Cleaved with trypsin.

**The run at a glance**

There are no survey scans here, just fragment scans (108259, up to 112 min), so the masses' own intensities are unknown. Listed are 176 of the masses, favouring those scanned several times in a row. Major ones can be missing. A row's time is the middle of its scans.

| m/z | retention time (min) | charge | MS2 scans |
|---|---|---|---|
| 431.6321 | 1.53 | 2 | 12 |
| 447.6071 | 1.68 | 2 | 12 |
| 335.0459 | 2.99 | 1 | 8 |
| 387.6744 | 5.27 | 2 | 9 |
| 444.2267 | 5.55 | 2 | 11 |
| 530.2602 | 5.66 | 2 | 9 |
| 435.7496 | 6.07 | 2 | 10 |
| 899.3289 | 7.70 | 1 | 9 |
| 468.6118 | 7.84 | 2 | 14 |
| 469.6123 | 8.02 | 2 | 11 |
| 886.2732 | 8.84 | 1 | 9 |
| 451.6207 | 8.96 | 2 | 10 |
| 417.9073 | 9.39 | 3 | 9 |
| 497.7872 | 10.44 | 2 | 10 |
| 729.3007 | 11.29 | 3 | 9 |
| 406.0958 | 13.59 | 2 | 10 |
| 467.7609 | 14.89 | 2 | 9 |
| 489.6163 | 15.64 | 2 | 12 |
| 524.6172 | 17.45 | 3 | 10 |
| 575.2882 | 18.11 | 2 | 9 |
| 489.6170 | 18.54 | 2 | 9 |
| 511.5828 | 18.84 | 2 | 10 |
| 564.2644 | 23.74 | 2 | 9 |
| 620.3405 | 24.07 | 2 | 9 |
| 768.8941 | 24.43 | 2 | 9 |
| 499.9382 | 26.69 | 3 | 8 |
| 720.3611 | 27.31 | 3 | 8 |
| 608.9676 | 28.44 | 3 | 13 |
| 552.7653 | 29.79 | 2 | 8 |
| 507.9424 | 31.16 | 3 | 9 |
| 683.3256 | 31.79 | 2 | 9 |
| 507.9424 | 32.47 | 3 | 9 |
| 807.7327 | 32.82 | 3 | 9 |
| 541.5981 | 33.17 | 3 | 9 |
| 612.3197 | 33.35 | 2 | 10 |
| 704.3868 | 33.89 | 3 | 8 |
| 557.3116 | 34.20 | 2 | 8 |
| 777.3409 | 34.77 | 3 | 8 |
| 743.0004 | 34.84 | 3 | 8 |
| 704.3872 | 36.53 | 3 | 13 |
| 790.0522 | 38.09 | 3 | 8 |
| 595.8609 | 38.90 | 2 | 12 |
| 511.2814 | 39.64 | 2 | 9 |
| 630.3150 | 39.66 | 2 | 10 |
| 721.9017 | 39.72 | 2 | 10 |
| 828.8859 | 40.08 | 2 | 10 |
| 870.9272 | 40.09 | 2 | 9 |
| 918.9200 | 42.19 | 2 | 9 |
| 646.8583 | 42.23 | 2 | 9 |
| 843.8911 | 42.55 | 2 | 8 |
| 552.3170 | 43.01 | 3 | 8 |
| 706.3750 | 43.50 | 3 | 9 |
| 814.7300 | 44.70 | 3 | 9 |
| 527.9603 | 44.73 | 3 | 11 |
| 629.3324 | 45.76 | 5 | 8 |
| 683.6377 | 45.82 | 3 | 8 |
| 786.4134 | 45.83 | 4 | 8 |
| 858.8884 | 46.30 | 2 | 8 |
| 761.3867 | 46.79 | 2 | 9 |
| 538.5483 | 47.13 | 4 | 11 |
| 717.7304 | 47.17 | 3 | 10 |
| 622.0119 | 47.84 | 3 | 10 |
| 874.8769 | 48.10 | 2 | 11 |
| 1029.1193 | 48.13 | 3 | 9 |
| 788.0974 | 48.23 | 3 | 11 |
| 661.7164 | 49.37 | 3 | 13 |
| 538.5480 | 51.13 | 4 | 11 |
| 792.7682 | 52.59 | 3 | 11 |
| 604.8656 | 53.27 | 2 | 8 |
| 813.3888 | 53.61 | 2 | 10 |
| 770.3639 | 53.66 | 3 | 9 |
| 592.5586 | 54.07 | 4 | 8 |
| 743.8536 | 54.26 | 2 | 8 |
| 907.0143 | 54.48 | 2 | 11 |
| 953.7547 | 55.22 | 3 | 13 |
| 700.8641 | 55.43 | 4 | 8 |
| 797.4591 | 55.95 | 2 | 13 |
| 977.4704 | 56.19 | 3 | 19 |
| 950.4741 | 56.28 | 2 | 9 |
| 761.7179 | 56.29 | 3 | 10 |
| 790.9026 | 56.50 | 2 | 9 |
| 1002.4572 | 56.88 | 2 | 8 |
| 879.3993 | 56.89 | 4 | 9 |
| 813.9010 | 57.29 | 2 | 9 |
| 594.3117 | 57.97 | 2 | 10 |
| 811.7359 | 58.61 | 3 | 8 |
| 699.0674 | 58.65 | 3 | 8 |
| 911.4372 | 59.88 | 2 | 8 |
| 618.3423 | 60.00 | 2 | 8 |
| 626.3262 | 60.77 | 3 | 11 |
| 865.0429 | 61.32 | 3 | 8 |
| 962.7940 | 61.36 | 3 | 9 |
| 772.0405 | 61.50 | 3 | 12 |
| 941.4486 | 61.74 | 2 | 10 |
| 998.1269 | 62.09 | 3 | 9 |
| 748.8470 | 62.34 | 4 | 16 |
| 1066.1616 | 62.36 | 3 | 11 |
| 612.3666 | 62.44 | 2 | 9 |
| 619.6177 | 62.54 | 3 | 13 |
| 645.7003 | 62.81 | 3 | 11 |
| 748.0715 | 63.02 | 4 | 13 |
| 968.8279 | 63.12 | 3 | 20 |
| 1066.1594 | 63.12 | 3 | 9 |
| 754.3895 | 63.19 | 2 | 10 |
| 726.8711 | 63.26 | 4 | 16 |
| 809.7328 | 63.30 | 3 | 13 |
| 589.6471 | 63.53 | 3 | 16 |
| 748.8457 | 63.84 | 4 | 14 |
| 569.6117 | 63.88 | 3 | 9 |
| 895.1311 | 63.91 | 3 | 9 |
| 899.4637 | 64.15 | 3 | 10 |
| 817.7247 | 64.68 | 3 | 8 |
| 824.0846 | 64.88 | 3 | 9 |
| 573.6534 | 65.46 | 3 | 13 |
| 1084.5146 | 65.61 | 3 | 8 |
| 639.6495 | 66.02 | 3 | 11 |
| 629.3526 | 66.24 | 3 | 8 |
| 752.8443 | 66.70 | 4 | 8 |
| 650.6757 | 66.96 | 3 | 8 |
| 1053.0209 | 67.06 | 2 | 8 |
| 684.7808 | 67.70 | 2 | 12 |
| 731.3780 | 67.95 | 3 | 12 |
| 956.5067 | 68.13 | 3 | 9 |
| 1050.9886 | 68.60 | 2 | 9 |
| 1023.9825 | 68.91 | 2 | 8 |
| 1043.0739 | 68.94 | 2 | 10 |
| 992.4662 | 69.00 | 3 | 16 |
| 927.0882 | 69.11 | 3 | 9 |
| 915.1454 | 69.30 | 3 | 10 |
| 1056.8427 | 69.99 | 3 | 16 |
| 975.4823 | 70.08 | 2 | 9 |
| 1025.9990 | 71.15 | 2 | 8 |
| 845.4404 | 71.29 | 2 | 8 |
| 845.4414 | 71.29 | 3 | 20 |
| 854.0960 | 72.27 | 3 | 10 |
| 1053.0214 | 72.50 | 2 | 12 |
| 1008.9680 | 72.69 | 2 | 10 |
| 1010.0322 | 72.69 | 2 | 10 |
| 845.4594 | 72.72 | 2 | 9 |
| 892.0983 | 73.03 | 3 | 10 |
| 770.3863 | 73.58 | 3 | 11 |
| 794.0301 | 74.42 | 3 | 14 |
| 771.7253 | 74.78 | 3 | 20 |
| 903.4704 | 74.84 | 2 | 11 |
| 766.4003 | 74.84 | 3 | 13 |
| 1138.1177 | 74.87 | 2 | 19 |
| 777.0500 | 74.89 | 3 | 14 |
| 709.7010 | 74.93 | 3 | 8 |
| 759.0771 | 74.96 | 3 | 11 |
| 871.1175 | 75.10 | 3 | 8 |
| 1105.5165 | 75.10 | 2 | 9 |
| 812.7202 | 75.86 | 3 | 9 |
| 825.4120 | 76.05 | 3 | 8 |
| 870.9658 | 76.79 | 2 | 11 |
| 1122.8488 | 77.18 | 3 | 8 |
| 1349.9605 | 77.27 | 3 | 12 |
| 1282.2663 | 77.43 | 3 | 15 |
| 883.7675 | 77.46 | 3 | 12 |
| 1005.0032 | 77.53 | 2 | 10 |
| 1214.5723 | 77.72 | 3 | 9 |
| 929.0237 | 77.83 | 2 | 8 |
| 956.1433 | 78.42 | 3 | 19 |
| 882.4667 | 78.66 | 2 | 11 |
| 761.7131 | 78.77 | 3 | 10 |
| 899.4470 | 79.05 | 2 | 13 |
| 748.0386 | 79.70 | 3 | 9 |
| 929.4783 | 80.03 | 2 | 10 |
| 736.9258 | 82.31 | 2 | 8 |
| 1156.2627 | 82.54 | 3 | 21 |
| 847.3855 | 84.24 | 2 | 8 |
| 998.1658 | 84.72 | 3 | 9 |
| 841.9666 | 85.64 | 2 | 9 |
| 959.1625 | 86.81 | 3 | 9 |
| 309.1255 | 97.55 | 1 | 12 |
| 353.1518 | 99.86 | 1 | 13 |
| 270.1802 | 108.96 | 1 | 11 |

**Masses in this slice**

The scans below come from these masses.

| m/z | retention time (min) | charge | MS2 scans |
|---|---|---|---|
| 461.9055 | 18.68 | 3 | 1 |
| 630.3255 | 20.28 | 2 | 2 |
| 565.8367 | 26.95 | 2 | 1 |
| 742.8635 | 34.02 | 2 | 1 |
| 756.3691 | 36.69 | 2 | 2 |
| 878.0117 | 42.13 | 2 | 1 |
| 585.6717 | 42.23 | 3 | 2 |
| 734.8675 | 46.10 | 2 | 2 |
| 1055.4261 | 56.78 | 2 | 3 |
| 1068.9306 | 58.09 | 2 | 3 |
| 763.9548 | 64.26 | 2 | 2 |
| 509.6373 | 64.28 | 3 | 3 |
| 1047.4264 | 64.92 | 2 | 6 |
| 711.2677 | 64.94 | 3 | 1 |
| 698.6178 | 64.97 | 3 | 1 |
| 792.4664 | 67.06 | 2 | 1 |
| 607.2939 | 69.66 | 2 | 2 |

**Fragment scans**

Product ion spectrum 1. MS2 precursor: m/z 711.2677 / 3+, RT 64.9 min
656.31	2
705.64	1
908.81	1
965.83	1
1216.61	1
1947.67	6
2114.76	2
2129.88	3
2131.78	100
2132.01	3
Best candidate: AIMDNTEWC(cam)MADNGYFR plus a calcium ion in place of two protons (+37.947 Da), site not determined
Match probability: 0.40
Alternative assignments: nothing close
Assignments: 656.31 is y5; 908.81 is y14^2+; 1947.67 is y15; 965.83 is y15-NH3^2+; 2131.78 is p

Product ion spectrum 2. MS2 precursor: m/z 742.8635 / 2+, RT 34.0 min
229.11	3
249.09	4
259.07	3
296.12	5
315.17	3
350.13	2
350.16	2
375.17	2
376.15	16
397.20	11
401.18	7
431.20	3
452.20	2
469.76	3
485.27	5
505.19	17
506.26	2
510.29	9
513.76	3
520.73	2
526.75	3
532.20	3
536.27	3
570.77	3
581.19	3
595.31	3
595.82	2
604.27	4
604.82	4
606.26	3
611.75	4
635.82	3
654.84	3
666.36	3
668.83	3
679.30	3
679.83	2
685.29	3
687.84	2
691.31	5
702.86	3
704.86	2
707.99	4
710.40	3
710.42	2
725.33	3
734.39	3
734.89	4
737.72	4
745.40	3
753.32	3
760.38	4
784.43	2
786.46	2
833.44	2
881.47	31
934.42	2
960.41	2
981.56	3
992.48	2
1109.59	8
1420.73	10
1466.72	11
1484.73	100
Best candidate: M(ox)EVEVGNTVIYSK
Match probability: 0.99
Alternative assignments: nothing close
Assignments: 397.20 is y3; 510.29 is y4; 710.40 is y6; 881.47 is y8; 1109.59 is y10; 604.82 is y11^2+; 376.15 is b3; 505.19 is b4; 604.27 is b5; 595.82 is y11-H2O^2+; 259.07 is b2-H2O; 249.09 is a2

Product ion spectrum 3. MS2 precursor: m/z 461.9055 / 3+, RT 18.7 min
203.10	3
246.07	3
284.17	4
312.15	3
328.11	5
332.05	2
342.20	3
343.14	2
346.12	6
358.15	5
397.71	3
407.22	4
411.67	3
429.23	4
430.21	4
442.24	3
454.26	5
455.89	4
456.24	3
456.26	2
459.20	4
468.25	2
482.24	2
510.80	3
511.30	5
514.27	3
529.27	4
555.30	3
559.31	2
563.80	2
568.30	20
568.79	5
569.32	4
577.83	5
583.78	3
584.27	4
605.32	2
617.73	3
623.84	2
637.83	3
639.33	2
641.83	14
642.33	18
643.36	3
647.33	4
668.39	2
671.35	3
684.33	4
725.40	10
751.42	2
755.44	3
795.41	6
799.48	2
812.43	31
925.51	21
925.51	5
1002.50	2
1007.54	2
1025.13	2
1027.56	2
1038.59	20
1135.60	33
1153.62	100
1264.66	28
Best candidate: TEDLISGIRDHK
Match probability: 0.99
Alternative assignments: nothing close
Assignments: 284.17 is y2; 555.30 is y4; 725.40 is y6; 812.43 is y7; 925.51 is y8; 1038.59 is y9; 1153.62 is y10; 641.83 is y11^2+; 346.12 is b3; 459.20 is b4; 795.41 is y7-NH3; 397.71 is y7-H2O^2+; 454.26 is y8-H2O^2+; 510.80 is y9-H2O^2+; 511.30 is y9-NH3^2+; 1135.60 is y10-H2O; 568.30 is y10-H2O^2+; 568.79 is y10-NH3^2+; 1264.66 is y11-H2O; 328.11 is b3-H2O; 203.10 is a2; 456.24 is p-NH3^3+; 342.20 is int DLI; 429.23 is int DLIS; 442.24 is int GIRD; 642.33 is y11^2+ 13C

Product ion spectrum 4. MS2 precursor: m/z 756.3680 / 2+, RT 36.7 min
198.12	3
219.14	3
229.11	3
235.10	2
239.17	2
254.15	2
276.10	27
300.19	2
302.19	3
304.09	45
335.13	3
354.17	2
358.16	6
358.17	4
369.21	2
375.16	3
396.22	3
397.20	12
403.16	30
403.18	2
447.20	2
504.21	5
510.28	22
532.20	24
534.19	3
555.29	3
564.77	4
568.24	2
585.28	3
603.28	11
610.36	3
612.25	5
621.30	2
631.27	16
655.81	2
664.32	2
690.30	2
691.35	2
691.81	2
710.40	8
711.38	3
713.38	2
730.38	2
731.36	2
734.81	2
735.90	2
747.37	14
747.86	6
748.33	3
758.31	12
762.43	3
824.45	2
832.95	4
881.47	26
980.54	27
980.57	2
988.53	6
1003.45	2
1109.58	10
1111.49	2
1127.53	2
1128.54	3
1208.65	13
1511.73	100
Compared with scan 2, the neutral mass is about 27.01 Da heavier. Shared peaks include scan 2's y3, y4, y6, y8 and y10. Moved by the same mass: scan 2's b3 to 403.16, b4 to 532.20, b5 to 631.27.
Best candidate: (carb)-MEVEVGNTVIYSK
Match probability: 0.90
Alternative assignments: nothing close
Assignments: 397.20 is y3; 510.28 is y4; 710.40 is y6; 824.45 is y7; 881.47 is y8; 980.54 is y9; 1109.58 is y10; 555.29 is y10^2+; 1208.65 is y11; 304.09 is b2; 403.16 is b3; 532.20 is b4; 631.27 is b5; 276.10 is a2; 375.16 is a3; 504.21 is a4; 603.28 is a5; 747.37 is p-H2O^2+; 747.86 is p-NH3^2+; 1511.73 is p; 358.16 is int EVE

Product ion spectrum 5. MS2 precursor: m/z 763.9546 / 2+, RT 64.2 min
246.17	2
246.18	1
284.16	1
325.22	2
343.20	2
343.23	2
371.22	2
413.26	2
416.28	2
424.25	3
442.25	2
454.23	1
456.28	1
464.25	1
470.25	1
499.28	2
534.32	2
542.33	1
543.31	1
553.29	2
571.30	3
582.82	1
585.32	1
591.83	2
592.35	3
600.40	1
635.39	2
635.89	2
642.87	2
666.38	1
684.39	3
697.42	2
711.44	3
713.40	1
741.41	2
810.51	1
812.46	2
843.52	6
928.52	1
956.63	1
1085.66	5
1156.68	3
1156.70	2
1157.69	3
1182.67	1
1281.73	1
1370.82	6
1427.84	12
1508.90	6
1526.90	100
Best candidate: VGTLAELKDALAVVK
Match probability: 0.99
Alternative assignments: nothing close
Assignments: 246.18 is y2; 416.28 is y4; 600.40 is y6; 843.52 is y8; 956.63 is y9; 1085.66 is y10; 1156.70 is y11; 635.39 is y12^2+; 1370.82 is y13; 1427.84 is y14; 371.22 is b4; 442.25 is b5; 571.30 is b6; 684.39 is b7; 1182.67 is b12; 591.83 is b12^2+; 1281.73 is b13; 697.42 is y7-H2O; 413.26 is y8-H2O^2+; 534.32 is y10-H2O^2+; 424.25 is b5-H2O; 553.29 is b6-H2O; 666.38 is b7-H2O; 582.82 is b12-H2O^2+; 543.31 is a6; 1526.90 is p; 343.20 is int GTLA; 635.89 is y12^2+ 13C

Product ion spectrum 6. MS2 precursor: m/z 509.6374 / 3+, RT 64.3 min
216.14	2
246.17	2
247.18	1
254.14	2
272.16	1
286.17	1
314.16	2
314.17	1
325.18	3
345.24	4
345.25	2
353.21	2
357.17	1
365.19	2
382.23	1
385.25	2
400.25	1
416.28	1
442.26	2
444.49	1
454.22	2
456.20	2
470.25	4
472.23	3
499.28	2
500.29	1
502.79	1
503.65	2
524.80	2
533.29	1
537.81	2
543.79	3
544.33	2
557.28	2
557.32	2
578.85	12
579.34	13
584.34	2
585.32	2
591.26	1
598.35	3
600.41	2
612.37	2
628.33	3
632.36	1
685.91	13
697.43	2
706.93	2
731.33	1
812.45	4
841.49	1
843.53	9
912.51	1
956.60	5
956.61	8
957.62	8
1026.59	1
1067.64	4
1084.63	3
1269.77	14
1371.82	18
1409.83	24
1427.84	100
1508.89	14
The same neutral mass as scan 5, in a different charge state and at about the same time. Recurring here: that scan's b5, y4, y6, y8, y9 and y14.
Best candidate: VGTLAELKDALAVVK
Match probability: 0.99
Alternative assignments: nothing close
Assignments: 345.25 is y3; 416.28 is y4; 600.41 is y6; 843.53 is y8; 956.61 is y9; 578.85 is y11^2+; 1269.77 is y12; 685.91 is y13^2+; 1427.84 is y14; 442.26 is b5; 697.43 is y7-H2O; 1067.64 is y10-H2O; 1409.83 is y14-H2O; 353.21 is b4-H2O; 632.36 is b13-H2O^2+; 503.65 is p-H2O^3+; 272.16 is int GTL; 957.62 is y9 13C

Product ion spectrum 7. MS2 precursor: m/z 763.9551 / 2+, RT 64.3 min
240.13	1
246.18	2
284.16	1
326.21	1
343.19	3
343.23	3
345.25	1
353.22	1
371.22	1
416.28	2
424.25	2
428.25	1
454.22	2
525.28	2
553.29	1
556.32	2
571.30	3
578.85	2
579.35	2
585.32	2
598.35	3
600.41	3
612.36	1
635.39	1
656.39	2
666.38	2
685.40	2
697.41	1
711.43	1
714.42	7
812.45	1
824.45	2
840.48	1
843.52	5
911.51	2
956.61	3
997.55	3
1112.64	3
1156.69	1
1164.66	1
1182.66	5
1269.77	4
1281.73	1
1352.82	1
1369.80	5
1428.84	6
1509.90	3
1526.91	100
The same precursor as scan 5 and at about the same time. Recurring here: that scan's b13, y2, y4, y6, y8, y9, y11 and y12^2+.
Best candidate: VGTLAELKDALAVVK
Match probability: 0.99
Alternative assignments: nothing close
Assignments: 246.18 is y2; 345.25 is y3; 416.28 is y4; 600.41 is y6; 843.52 is y8; 956.61 is y9; 1156.69 is y11; 578.85 is y11^2+; 1269.77 is y12; 635.39 is y12^2+; 714.42 is y14^2+; 371.22 is b4; 571.30 is b6; 556.32 is b11^2+; 1182.66 is b12; 1281.73 is b13; 697.41 is y7-H2O; 1352.82 is y13-H2O; 240.13 is b3-H2O; 353.22 is b4-H2O; 424.25 is b5-H2O; 553.29 is b6-H2O; 666.38 is b7-H2O; 1164.66 is b12-H2O; 343.23 is a4; 1526.91 is p; 428.25 is int LKDA; 579.35 is y11^2+ 13C

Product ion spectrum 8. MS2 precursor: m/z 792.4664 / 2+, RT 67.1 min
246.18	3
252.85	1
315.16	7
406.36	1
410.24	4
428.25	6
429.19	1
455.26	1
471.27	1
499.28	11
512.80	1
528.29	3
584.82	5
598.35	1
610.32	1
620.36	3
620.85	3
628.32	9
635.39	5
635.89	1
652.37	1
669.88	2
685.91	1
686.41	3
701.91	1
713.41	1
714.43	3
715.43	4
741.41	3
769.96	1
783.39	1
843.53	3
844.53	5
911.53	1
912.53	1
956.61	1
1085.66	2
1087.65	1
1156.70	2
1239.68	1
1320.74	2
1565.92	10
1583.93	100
Against scan 7, this peptide measures about 57.02 Da heavier. Recurring here: scan 7's y2, y8, y9, y11, y12^2+ and y14^2+. Moved by the same mass, divided by the ion's charge: scan 7's b4 to 428.25, b6 to 628.32, b11^2+ to 584.82, b12 to 1239.68.
Best candidate: (cam)-VGTLAELKDALAVVK
Match probability: 0.85
Alternative assignments: nothing close
Assignments: 246.18 is y2; 715.43 is y7; 843.53 is y8; 956.61 is y9; 1085.66 is y10; 1156.70 is y11; 635.39 is y12^2+; 685.91 is y13^2+; 714.43 is y14^2+; 315.16 is b3; 428.25 is b4; 499.28 is b5; 628.32 is b6; 741.41 is b7; 528.29 is b10^2+; 584.82 is b11^2+; 1239.68 is b12; 620.36 is b12^2+; 669.88 is b13^2+; 410.24 is b4-H2O; 610.32 is b6-H2O; 1320.74 is b13-H2O; 1583.93 is p

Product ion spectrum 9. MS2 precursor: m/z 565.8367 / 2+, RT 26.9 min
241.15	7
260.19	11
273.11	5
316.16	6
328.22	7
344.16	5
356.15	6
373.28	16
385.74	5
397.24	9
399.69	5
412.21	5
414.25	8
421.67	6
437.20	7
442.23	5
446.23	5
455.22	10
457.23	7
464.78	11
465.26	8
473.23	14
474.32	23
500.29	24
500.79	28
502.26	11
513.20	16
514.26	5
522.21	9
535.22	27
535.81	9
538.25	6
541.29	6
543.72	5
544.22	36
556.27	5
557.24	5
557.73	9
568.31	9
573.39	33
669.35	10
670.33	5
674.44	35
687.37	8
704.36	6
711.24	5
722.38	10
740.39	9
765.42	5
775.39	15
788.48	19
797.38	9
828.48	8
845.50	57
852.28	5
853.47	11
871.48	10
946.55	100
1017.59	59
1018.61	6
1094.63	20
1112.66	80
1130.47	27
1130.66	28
Best candidate: IATGNTVTIIK
Match probability: 0.99
Alternative assignments: nothing close
Assignments: 260.19 is y2; 373.28 is y3; 474.32 is y4; 573.39 is y5; 674.44 is y6; 788.48 is y7; 845.50 is y8; 946.55 is y9; 1017.59 is y10; 457.23 is b5; 871.48 is b9; 385.74 is y7-H2O^2+; 828.48 is y8-NH3; 414.25 is y8-H2O^2+; 464.78 is y9-H2O^2+; 465.26 is y9-NH3^2+; 500.29 is y10-H2O^2+; 500.79 is y10-NH3^2+; 740.39 is b8-H2O; 853.47 is b9-H2O; 273.11 is int TGN

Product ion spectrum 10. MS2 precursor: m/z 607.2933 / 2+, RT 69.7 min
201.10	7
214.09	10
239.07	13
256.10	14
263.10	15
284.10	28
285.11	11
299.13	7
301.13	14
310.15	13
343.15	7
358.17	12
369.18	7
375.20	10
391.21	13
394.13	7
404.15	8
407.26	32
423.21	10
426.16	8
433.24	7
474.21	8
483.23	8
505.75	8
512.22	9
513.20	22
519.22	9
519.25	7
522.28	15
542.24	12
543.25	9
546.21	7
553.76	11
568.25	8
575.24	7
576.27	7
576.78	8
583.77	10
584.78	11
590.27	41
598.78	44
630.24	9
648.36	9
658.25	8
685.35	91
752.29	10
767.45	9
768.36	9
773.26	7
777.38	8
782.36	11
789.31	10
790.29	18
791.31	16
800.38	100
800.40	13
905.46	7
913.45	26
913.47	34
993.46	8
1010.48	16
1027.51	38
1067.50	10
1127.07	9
Best candidate: WNLDYDFLK
Match probability: 0.99
Alternative assignments: nothing close
Assignments: 407.26 is y3; 522.28 is y4; 685.35 is y5; 800.38 is y6; 913.47 is y7; 1027.51 is y8; 301.13 is b2; 1067.50 is b8; 782.36 is y6-H2O; 1010.48 is y8-NH3; 505.75 is y8-NH3^2+; 512.22 is b4-NH3; 789.31 is b6-H2O; 598.78 is p-NH3^2+; 263.10 is int DF; 426.16 is int YDF

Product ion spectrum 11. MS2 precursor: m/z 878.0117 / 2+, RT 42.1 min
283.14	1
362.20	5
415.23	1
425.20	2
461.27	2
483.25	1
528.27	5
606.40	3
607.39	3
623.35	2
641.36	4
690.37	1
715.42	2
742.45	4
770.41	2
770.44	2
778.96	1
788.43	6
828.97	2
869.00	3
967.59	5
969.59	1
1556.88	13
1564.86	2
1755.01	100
Best candidate: VVQGGSIFPKPALVTNK
Match probability: 0.90
Alternative assignments: nothing close
Assignments: 362.20 is y3; 461.27 is y4; 742.45 is y7; 967.59 is y9; 1556.88 is y15; 641.36 is b7; 788.43 is b8; 770.44 is y15-NH3^2+; 623.35 is b7-H2O; 770.41 is b8-H2O; 869.00 is p-H2O^2+; 1755.01 is p; 606.40 is int PKPALV

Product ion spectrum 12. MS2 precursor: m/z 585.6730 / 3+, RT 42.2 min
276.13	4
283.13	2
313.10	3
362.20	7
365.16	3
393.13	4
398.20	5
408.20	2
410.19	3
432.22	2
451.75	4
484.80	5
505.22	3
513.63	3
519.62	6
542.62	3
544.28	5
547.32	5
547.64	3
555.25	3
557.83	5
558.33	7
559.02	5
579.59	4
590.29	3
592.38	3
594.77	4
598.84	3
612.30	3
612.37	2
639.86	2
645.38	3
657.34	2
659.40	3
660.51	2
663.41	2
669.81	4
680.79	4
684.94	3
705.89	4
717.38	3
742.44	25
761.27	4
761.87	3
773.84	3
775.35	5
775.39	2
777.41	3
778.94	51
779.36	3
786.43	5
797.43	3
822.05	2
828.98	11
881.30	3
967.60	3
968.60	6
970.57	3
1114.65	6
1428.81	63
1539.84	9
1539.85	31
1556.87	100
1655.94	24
The same neutral mass as scan 11, in a different charge state and at about the same time. Shared peaks include scan 11's y3, y7 and y15.
Best candidate: VVQGGSIFPKPALVTNK
Match probability: 0.99
Alternative assignments: nothing close
Assignments: 362.20 is y3; 645.38 is y6; 742.44 is y7; 1114.65 is y10; 557.83 is y10^2+; 1428.81 is y14; 1556.87 is y15; 778.94 is y15^2+; 1655.94 is y16; 1539.85 is y15-NH3; 558.33 is y10^2+ 13C

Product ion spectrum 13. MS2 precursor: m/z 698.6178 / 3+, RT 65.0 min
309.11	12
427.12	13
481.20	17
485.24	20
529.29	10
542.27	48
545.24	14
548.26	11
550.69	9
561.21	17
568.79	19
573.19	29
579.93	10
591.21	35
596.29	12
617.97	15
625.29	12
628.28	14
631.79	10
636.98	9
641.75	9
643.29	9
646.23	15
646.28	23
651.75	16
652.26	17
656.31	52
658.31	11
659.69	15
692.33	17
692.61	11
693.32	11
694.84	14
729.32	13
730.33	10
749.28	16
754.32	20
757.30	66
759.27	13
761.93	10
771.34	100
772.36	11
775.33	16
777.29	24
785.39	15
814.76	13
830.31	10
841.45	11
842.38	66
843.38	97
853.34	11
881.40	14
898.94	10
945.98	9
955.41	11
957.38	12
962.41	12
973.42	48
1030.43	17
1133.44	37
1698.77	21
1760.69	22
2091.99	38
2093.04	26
Best candidate: AIMDNTEWC(cam)MADNGYFR
Match probability: 0.99
Alternative assignments: nothing close
Assignments: 485.24 is y3; 542.27 is y4; 656.31 is y5; 771.34 is y6; 842.38 is y7; 973.42 is y8; 1133.44 is y9; 545.24 is b5; 646.28 is b6; 775.33 is b7; 754.32 is y6-NH3; 955.41 is y8-H2O; 651.75 is y10-NH3^2+; 628.28 is b6-H2O; 692.61 is p-H2O^3+; 652.26 is y10-NH3^2+ 13C

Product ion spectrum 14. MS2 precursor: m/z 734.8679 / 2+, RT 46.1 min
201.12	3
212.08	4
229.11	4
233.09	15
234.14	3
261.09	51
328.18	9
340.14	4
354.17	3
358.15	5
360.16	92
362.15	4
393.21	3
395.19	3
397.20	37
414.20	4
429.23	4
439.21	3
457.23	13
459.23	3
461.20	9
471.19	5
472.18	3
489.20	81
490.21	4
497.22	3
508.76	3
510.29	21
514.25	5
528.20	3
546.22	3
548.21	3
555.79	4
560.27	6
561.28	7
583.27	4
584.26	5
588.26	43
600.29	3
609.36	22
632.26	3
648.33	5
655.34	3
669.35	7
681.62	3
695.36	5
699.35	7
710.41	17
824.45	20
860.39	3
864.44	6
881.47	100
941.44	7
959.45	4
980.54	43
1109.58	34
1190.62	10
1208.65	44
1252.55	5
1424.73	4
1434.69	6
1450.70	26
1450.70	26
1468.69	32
Relative to scan 2, this peptide measures about 15.99 Da lighter. Recurring here: that scan's y3, y4, y6, y8 and y10. Shifted by that mass: scan 2's b3 to 360.16, b4 to 489.20.
Best candidate: MEVEVGNTVIYSK
Match probability: 0.99
Alternative assignments: nothing close
Assignments: 234.14 is y2; 397.20 is y3; 510.29 is y4; 609.36 is y5; 710.41 is y6; 824.45 is y7; 881.47 is y8; 980.54 is y9; 1109.58 is y10; 1208.65 is y11; 669.35 is y12^2+; 261.09 is b2; 360.16 is b3; 489.20 is b4; 588.26 is b5; 860.39 is b8; 959.45 is b9; 864.44 is y8-NH3; 1190.62 is y11-H2O; 471.19 is b4-H2O; 941.44 is b9-H2O; 233.09 is a2; 560.27 is a5; 201.12 is int TV; 229.11 is int EV; 328.18 is int VEV; 457.23 is int EVEV

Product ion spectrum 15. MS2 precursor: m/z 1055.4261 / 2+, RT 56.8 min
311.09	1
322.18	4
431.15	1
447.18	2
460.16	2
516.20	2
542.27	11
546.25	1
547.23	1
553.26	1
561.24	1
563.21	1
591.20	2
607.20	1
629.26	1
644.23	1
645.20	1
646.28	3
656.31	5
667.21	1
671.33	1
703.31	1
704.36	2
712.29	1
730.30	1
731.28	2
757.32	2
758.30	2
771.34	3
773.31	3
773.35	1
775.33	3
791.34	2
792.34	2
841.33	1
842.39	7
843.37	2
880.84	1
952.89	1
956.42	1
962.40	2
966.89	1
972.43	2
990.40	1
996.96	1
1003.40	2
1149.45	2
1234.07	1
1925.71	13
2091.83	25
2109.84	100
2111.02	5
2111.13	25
Relative to scan 13, the neutral mass is about 16.01 Da heavier. Shared peaks include that scan's b6, b7, y4, y5, y6 and y7. Shifted by that mass: that scan's y9 to 1149.45.
Best candidate: AIMDNTEWC(cam)M(ox)ADNGYFR
Match probability: 0.99
Alternative assignments: nothing close
Assignments: 322.18 is y2; 542.27 is y4; 656.31 is y5; 771.34 is y6; 842.39 is y7; 1149.45 is y9; 1925.71 is y15; 646.28 is b6; 775.33 is b7; 629.26 is b6-NH3; 757.32 is b7-H2O; 758.30 is b7-NH3; 2109.84 is p; 460.16 is int DNTE

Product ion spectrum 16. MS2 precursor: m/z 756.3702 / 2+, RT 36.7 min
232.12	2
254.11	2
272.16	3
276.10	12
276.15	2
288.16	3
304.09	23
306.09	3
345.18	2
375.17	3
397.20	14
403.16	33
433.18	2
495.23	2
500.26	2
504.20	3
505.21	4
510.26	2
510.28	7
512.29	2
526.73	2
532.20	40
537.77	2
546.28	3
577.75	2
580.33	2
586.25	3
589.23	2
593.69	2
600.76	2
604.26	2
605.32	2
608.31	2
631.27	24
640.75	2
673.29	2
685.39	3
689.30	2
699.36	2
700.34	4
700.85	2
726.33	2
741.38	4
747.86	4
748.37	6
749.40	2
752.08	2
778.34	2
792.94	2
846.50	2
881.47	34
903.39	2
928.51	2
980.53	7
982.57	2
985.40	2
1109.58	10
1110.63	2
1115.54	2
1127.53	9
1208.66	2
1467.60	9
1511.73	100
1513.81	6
Same precursor as scan 4 and at about the same time. Shared peaks include scan 4's b4, b5, y3, y4, y8, y9, y10 and y11.
Best candidate: (carb)-MEVEVGNTVIYSK
Match probability: 0.90
Alternative assignments: nothing close
Assignments: 397.20 is y3; 510.28 is y4; 881.47 is y8; 980.53 is y9; 1109.58 is y10; 1208.66 is y11; 304.09 is b2; 403.16 is b3; 532.20 is b4; 631.27 is b5; 903.39 is b8; 1115.54 is b10; 546.28 is y10-H2O^2+; 276.10 is a2; 375.17 is a3; 504.20 is a4; 747.86 is p-NH3^2+; 1511.73 is p; 748.37 is p-NH3^2+ 13C

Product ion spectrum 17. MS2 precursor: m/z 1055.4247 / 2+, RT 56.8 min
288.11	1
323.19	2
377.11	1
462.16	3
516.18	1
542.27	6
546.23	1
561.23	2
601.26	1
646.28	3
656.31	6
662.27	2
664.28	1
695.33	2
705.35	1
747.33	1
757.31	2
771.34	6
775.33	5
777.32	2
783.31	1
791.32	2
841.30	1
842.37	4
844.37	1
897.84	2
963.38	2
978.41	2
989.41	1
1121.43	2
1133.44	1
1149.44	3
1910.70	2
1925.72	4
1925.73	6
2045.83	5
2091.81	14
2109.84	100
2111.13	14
Same precursor as scan 15 and at about the same time. The peaks in common include scan 15's b6, b7, y4, y5, y6, y7, y9 and y15.
Best candidate: AIMDNTEWC(cam)M(ox)ADNGYFR
Match probability: 0.99
Alternative assignments: nothing close
Assignments: 542.27 is y4; 656.31 is y5; 771.34 is y6; 842.37 is y7; 989.41 is y8; 1149.44 is y9; 783.31 is y12^2+; 897.84 is y14^2+; 1925.73 is y15; 646.28 is b6; 775.33 is b7; 1121.43 is b9; 757.31 is b7-H2O; 747.33 is a7; 2109.84 is p; 462.16 is int MDNT

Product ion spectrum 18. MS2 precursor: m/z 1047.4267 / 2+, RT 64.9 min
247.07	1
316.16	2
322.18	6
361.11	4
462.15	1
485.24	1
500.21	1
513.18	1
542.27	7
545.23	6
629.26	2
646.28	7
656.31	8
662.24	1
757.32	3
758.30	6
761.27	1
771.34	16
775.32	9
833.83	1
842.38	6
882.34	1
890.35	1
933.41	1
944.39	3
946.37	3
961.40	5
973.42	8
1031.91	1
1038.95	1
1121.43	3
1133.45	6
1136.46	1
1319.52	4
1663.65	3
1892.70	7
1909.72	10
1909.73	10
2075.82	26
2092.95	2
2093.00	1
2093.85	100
Same neutral mass as scan 13, in a different charge state and at about the same time. The peaks in common include that scan's b7, y3, y4, y5, y6, y7, y8 and y9.
Best candidate: AIMDNTEWC(cam)MADNGYFR
Match probability: 0.99
Alternative assignments: nothing close
Assignments: 322.18 is y2; 485.24 is y3; 542.27 is y4; 656.31 is y5; 771.34 is y6; 842.38 is y7; 973.42 is y8; 1133.45 is y9; 1319.52 is y10; 1663.65 is y13; 1909.73 is y15; 316.16 is b3; 545.23 is b5; 646.28 is b6; 775.32 is b7; 961.40 is b8; 1121.43 is b9; 1892.70 is y15-NH3; 946.37 is y15-H2O^2+; 629.26 is b6-NH3; 757.32 is b7-H2O; 758.30 is b7-NH3; 944.39 is b8-NH3; 933.41 is a8; 2093.85 is p; 247.07 is int MD; 361.11 is int MDN

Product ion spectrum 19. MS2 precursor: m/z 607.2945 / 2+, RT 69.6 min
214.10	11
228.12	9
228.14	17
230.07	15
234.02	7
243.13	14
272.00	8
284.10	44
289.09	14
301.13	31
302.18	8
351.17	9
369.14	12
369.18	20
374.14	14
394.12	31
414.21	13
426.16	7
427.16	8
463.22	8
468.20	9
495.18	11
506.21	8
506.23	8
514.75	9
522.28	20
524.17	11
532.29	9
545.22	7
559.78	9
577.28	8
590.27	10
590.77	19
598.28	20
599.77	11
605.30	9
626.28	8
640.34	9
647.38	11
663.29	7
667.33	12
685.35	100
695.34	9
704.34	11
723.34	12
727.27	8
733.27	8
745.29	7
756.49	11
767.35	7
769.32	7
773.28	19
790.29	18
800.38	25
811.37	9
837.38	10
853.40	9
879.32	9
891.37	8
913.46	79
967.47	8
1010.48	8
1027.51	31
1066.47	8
Same precursor as scan 10 and at about the same time. The peaks in common include that scan's b2, y4, y5, y6 and y7.
Best candidate: WNLDYDFLK
Match probability: 0.99
Alternative assignments: nothing close
Assignments: 522.28 is y4; 685.35 is y5; 800.38 is y6; 913.46 is y7; 301.13 is b2; 414.21 is b3; 1010.48 is y8-NH3; 284.10 is b2-NH3; 790.29 is b6-NH3

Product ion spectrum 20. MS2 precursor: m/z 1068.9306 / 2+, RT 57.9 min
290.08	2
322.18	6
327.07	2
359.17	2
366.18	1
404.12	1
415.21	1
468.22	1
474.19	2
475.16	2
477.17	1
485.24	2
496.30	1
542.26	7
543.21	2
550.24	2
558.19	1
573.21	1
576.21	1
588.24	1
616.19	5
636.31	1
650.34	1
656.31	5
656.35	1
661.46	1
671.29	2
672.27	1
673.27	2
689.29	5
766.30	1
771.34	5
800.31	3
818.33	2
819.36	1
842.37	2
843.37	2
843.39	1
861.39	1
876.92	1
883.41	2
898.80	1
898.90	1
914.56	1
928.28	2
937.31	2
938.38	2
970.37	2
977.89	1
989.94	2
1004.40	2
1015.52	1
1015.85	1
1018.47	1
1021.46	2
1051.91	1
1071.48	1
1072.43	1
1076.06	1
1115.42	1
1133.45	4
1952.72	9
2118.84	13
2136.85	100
Relative to scan 18, this peptide measures about 43.01 Da heavier. Shared peaks include that scan's y2, y3, y4, y5, y6, y7 and y9. Shifted by that mass: that scan's b3 to 359.17, b5 to 588.24, b6 to 689.29, b7 to 818.33, b8 to 1004.40.
Best candidate: (carb)-AIMDNTEWC(cam)MADNGYFR
Match probability: 0.70
Alternative assignments: nothing close
Assignments: 322.18 is y2; 485.24 is y3; 542.26 is y4; 656.31 is y5; 771.34 is y6; 842.37 is y7; 1133.45 is y9; 359.17 is b3; 474.19 is b4; 588.24 is b5; 689.29 is b6; 818.33 is b7; 1004.40 is b8; 468.22 is y3-NH3; 1115.42 is y9-H2O; 766.30 is y12-H2O^2+; 671.29 is b6-H2O; 672.27 is b6-NH3; 800.31 is b7-H2O; 2136.85 is p

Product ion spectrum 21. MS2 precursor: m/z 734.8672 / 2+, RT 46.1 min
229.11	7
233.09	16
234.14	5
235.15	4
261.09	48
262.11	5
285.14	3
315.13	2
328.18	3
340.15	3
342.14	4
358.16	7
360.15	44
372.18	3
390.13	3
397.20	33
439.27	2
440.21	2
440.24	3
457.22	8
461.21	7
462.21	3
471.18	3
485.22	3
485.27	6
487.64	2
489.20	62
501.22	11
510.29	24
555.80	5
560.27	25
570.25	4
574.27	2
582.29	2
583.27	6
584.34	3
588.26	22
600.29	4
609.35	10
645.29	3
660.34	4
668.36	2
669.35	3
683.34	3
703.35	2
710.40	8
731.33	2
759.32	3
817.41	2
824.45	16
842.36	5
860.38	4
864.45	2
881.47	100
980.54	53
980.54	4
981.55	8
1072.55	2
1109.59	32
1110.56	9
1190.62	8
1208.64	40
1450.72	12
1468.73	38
The same precursor as scan 14 and at about the same time. The peaks in common include scan 14's y5, y6, y7, y8, y9, y10, y11 and y12^2+.
Best candidate: MEVEVGNTVIYSK
Match probability: 0.99
Alternative assignments: nothing close
Assignments: 234.14 is y2; 397.20 is y3; 510.29 is y4; 609.35 is y5; 710.40 is y6; 824.45 is y7; 881.47 is y8; 980.54 is y9; 1109.59 is y10; 1208.64 is y11; 669.35 is y12^2+; 261.09 is b2; 360.15 is b3; 489.20 is b4; 588.26 is b5; 645.29 is b6; 759.32 is b7; 860.38 is b8; 1072.55 is b10; 864.45 is y8-NH3; 1190.62 is y11-H2O; 660.34 is y12-H2O^2+; 342.14 is b3-H2O; 471.18 is b4-H2O; 570.25 is b5-H2O; 842.36 is b8-H2O; 560.27 is a5; 1468.73 is p; 328.18 is int VEV; 340.15 is int EVE-H2O; 358.16 is int EVE; 457.22 is int EVEV

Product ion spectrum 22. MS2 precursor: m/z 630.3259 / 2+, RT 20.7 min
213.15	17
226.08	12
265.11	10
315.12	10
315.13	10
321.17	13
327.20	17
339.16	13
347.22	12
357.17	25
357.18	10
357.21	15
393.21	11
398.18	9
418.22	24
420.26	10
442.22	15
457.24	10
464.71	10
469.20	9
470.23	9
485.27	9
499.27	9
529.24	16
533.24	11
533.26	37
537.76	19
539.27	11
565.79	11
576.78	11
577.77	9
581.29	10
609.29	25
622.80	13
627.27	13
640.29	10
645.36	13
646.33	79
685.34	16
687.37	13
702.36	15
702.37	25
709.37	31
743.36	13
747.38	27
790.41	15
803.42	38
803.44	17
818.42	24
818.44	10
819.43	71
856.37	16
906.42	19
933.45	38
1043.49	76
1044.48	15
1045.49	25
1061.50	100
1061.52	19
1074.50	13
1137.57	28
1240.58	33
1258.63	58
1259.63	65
Best candidate: ENLVTGPSNISK via the M+1 peak
Match probability: 0.75
Alternative assignments: nothing close
Assignments: 347.22 is y3; 645.36 is y6; 702.37 is y7; 803.42 is y8; 357.18 is b3; 685.34 is y7-NH3; 393.21 is y8-H2O^2+; 226.08 is b2-H2O; 339.16 is b3-H2O; 539.27 is b5-H2O

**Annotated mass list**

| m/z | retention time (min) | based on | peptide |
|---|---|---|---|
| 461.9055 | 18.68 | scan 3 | TEDLISGIRDHK |
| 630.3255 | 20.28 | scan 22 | ENLVTGPSNISK via the M+1 peak (uncertain) |
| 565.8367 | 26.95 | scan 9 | IATGNTVTIIK |
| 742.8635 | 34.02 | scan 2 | M(ox)EVEVGNTVIYSK |
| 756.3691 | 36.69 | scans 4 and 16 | (carb)-MEVEVGNTVIYSK |
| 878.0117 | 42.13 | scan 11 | VVQGGSIFPKPALVTNK |
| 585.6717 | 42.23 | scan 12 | VVQGGSIFPKPALVTNK |
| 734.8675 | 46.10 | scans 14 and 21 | MEVEVGNTVIYSK |
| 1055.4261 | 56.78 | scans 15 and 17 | AIMDNTEWC(cam)M(ox)ADNGYFR |
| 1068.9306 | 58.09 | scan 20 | (carb)-AIMDNTEWC(cam)MADNGYFR (uncertain) |
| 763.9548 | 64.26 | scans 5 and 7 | VGTLAELKDALAVVK |
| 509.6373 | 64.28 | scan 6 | VGTLAELKDALAVVK |
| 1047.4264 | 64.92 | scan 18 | AIMDNTEWC(cam)MADNGYFR |
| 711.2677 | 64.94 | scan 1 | AIMDNTEWC(cam)MADNGYFR with a calcium ion in place of two protons (+37.947 Da) (unlocalised) (only a guess) |
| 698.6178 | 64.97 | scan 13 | AIMDNTEWC(cam)MADNGYFR |
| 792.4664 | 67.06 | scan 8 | (cam)-VGTLAELKDALAVVK |
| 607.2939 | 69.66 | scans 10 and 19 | WNLDYDFLK |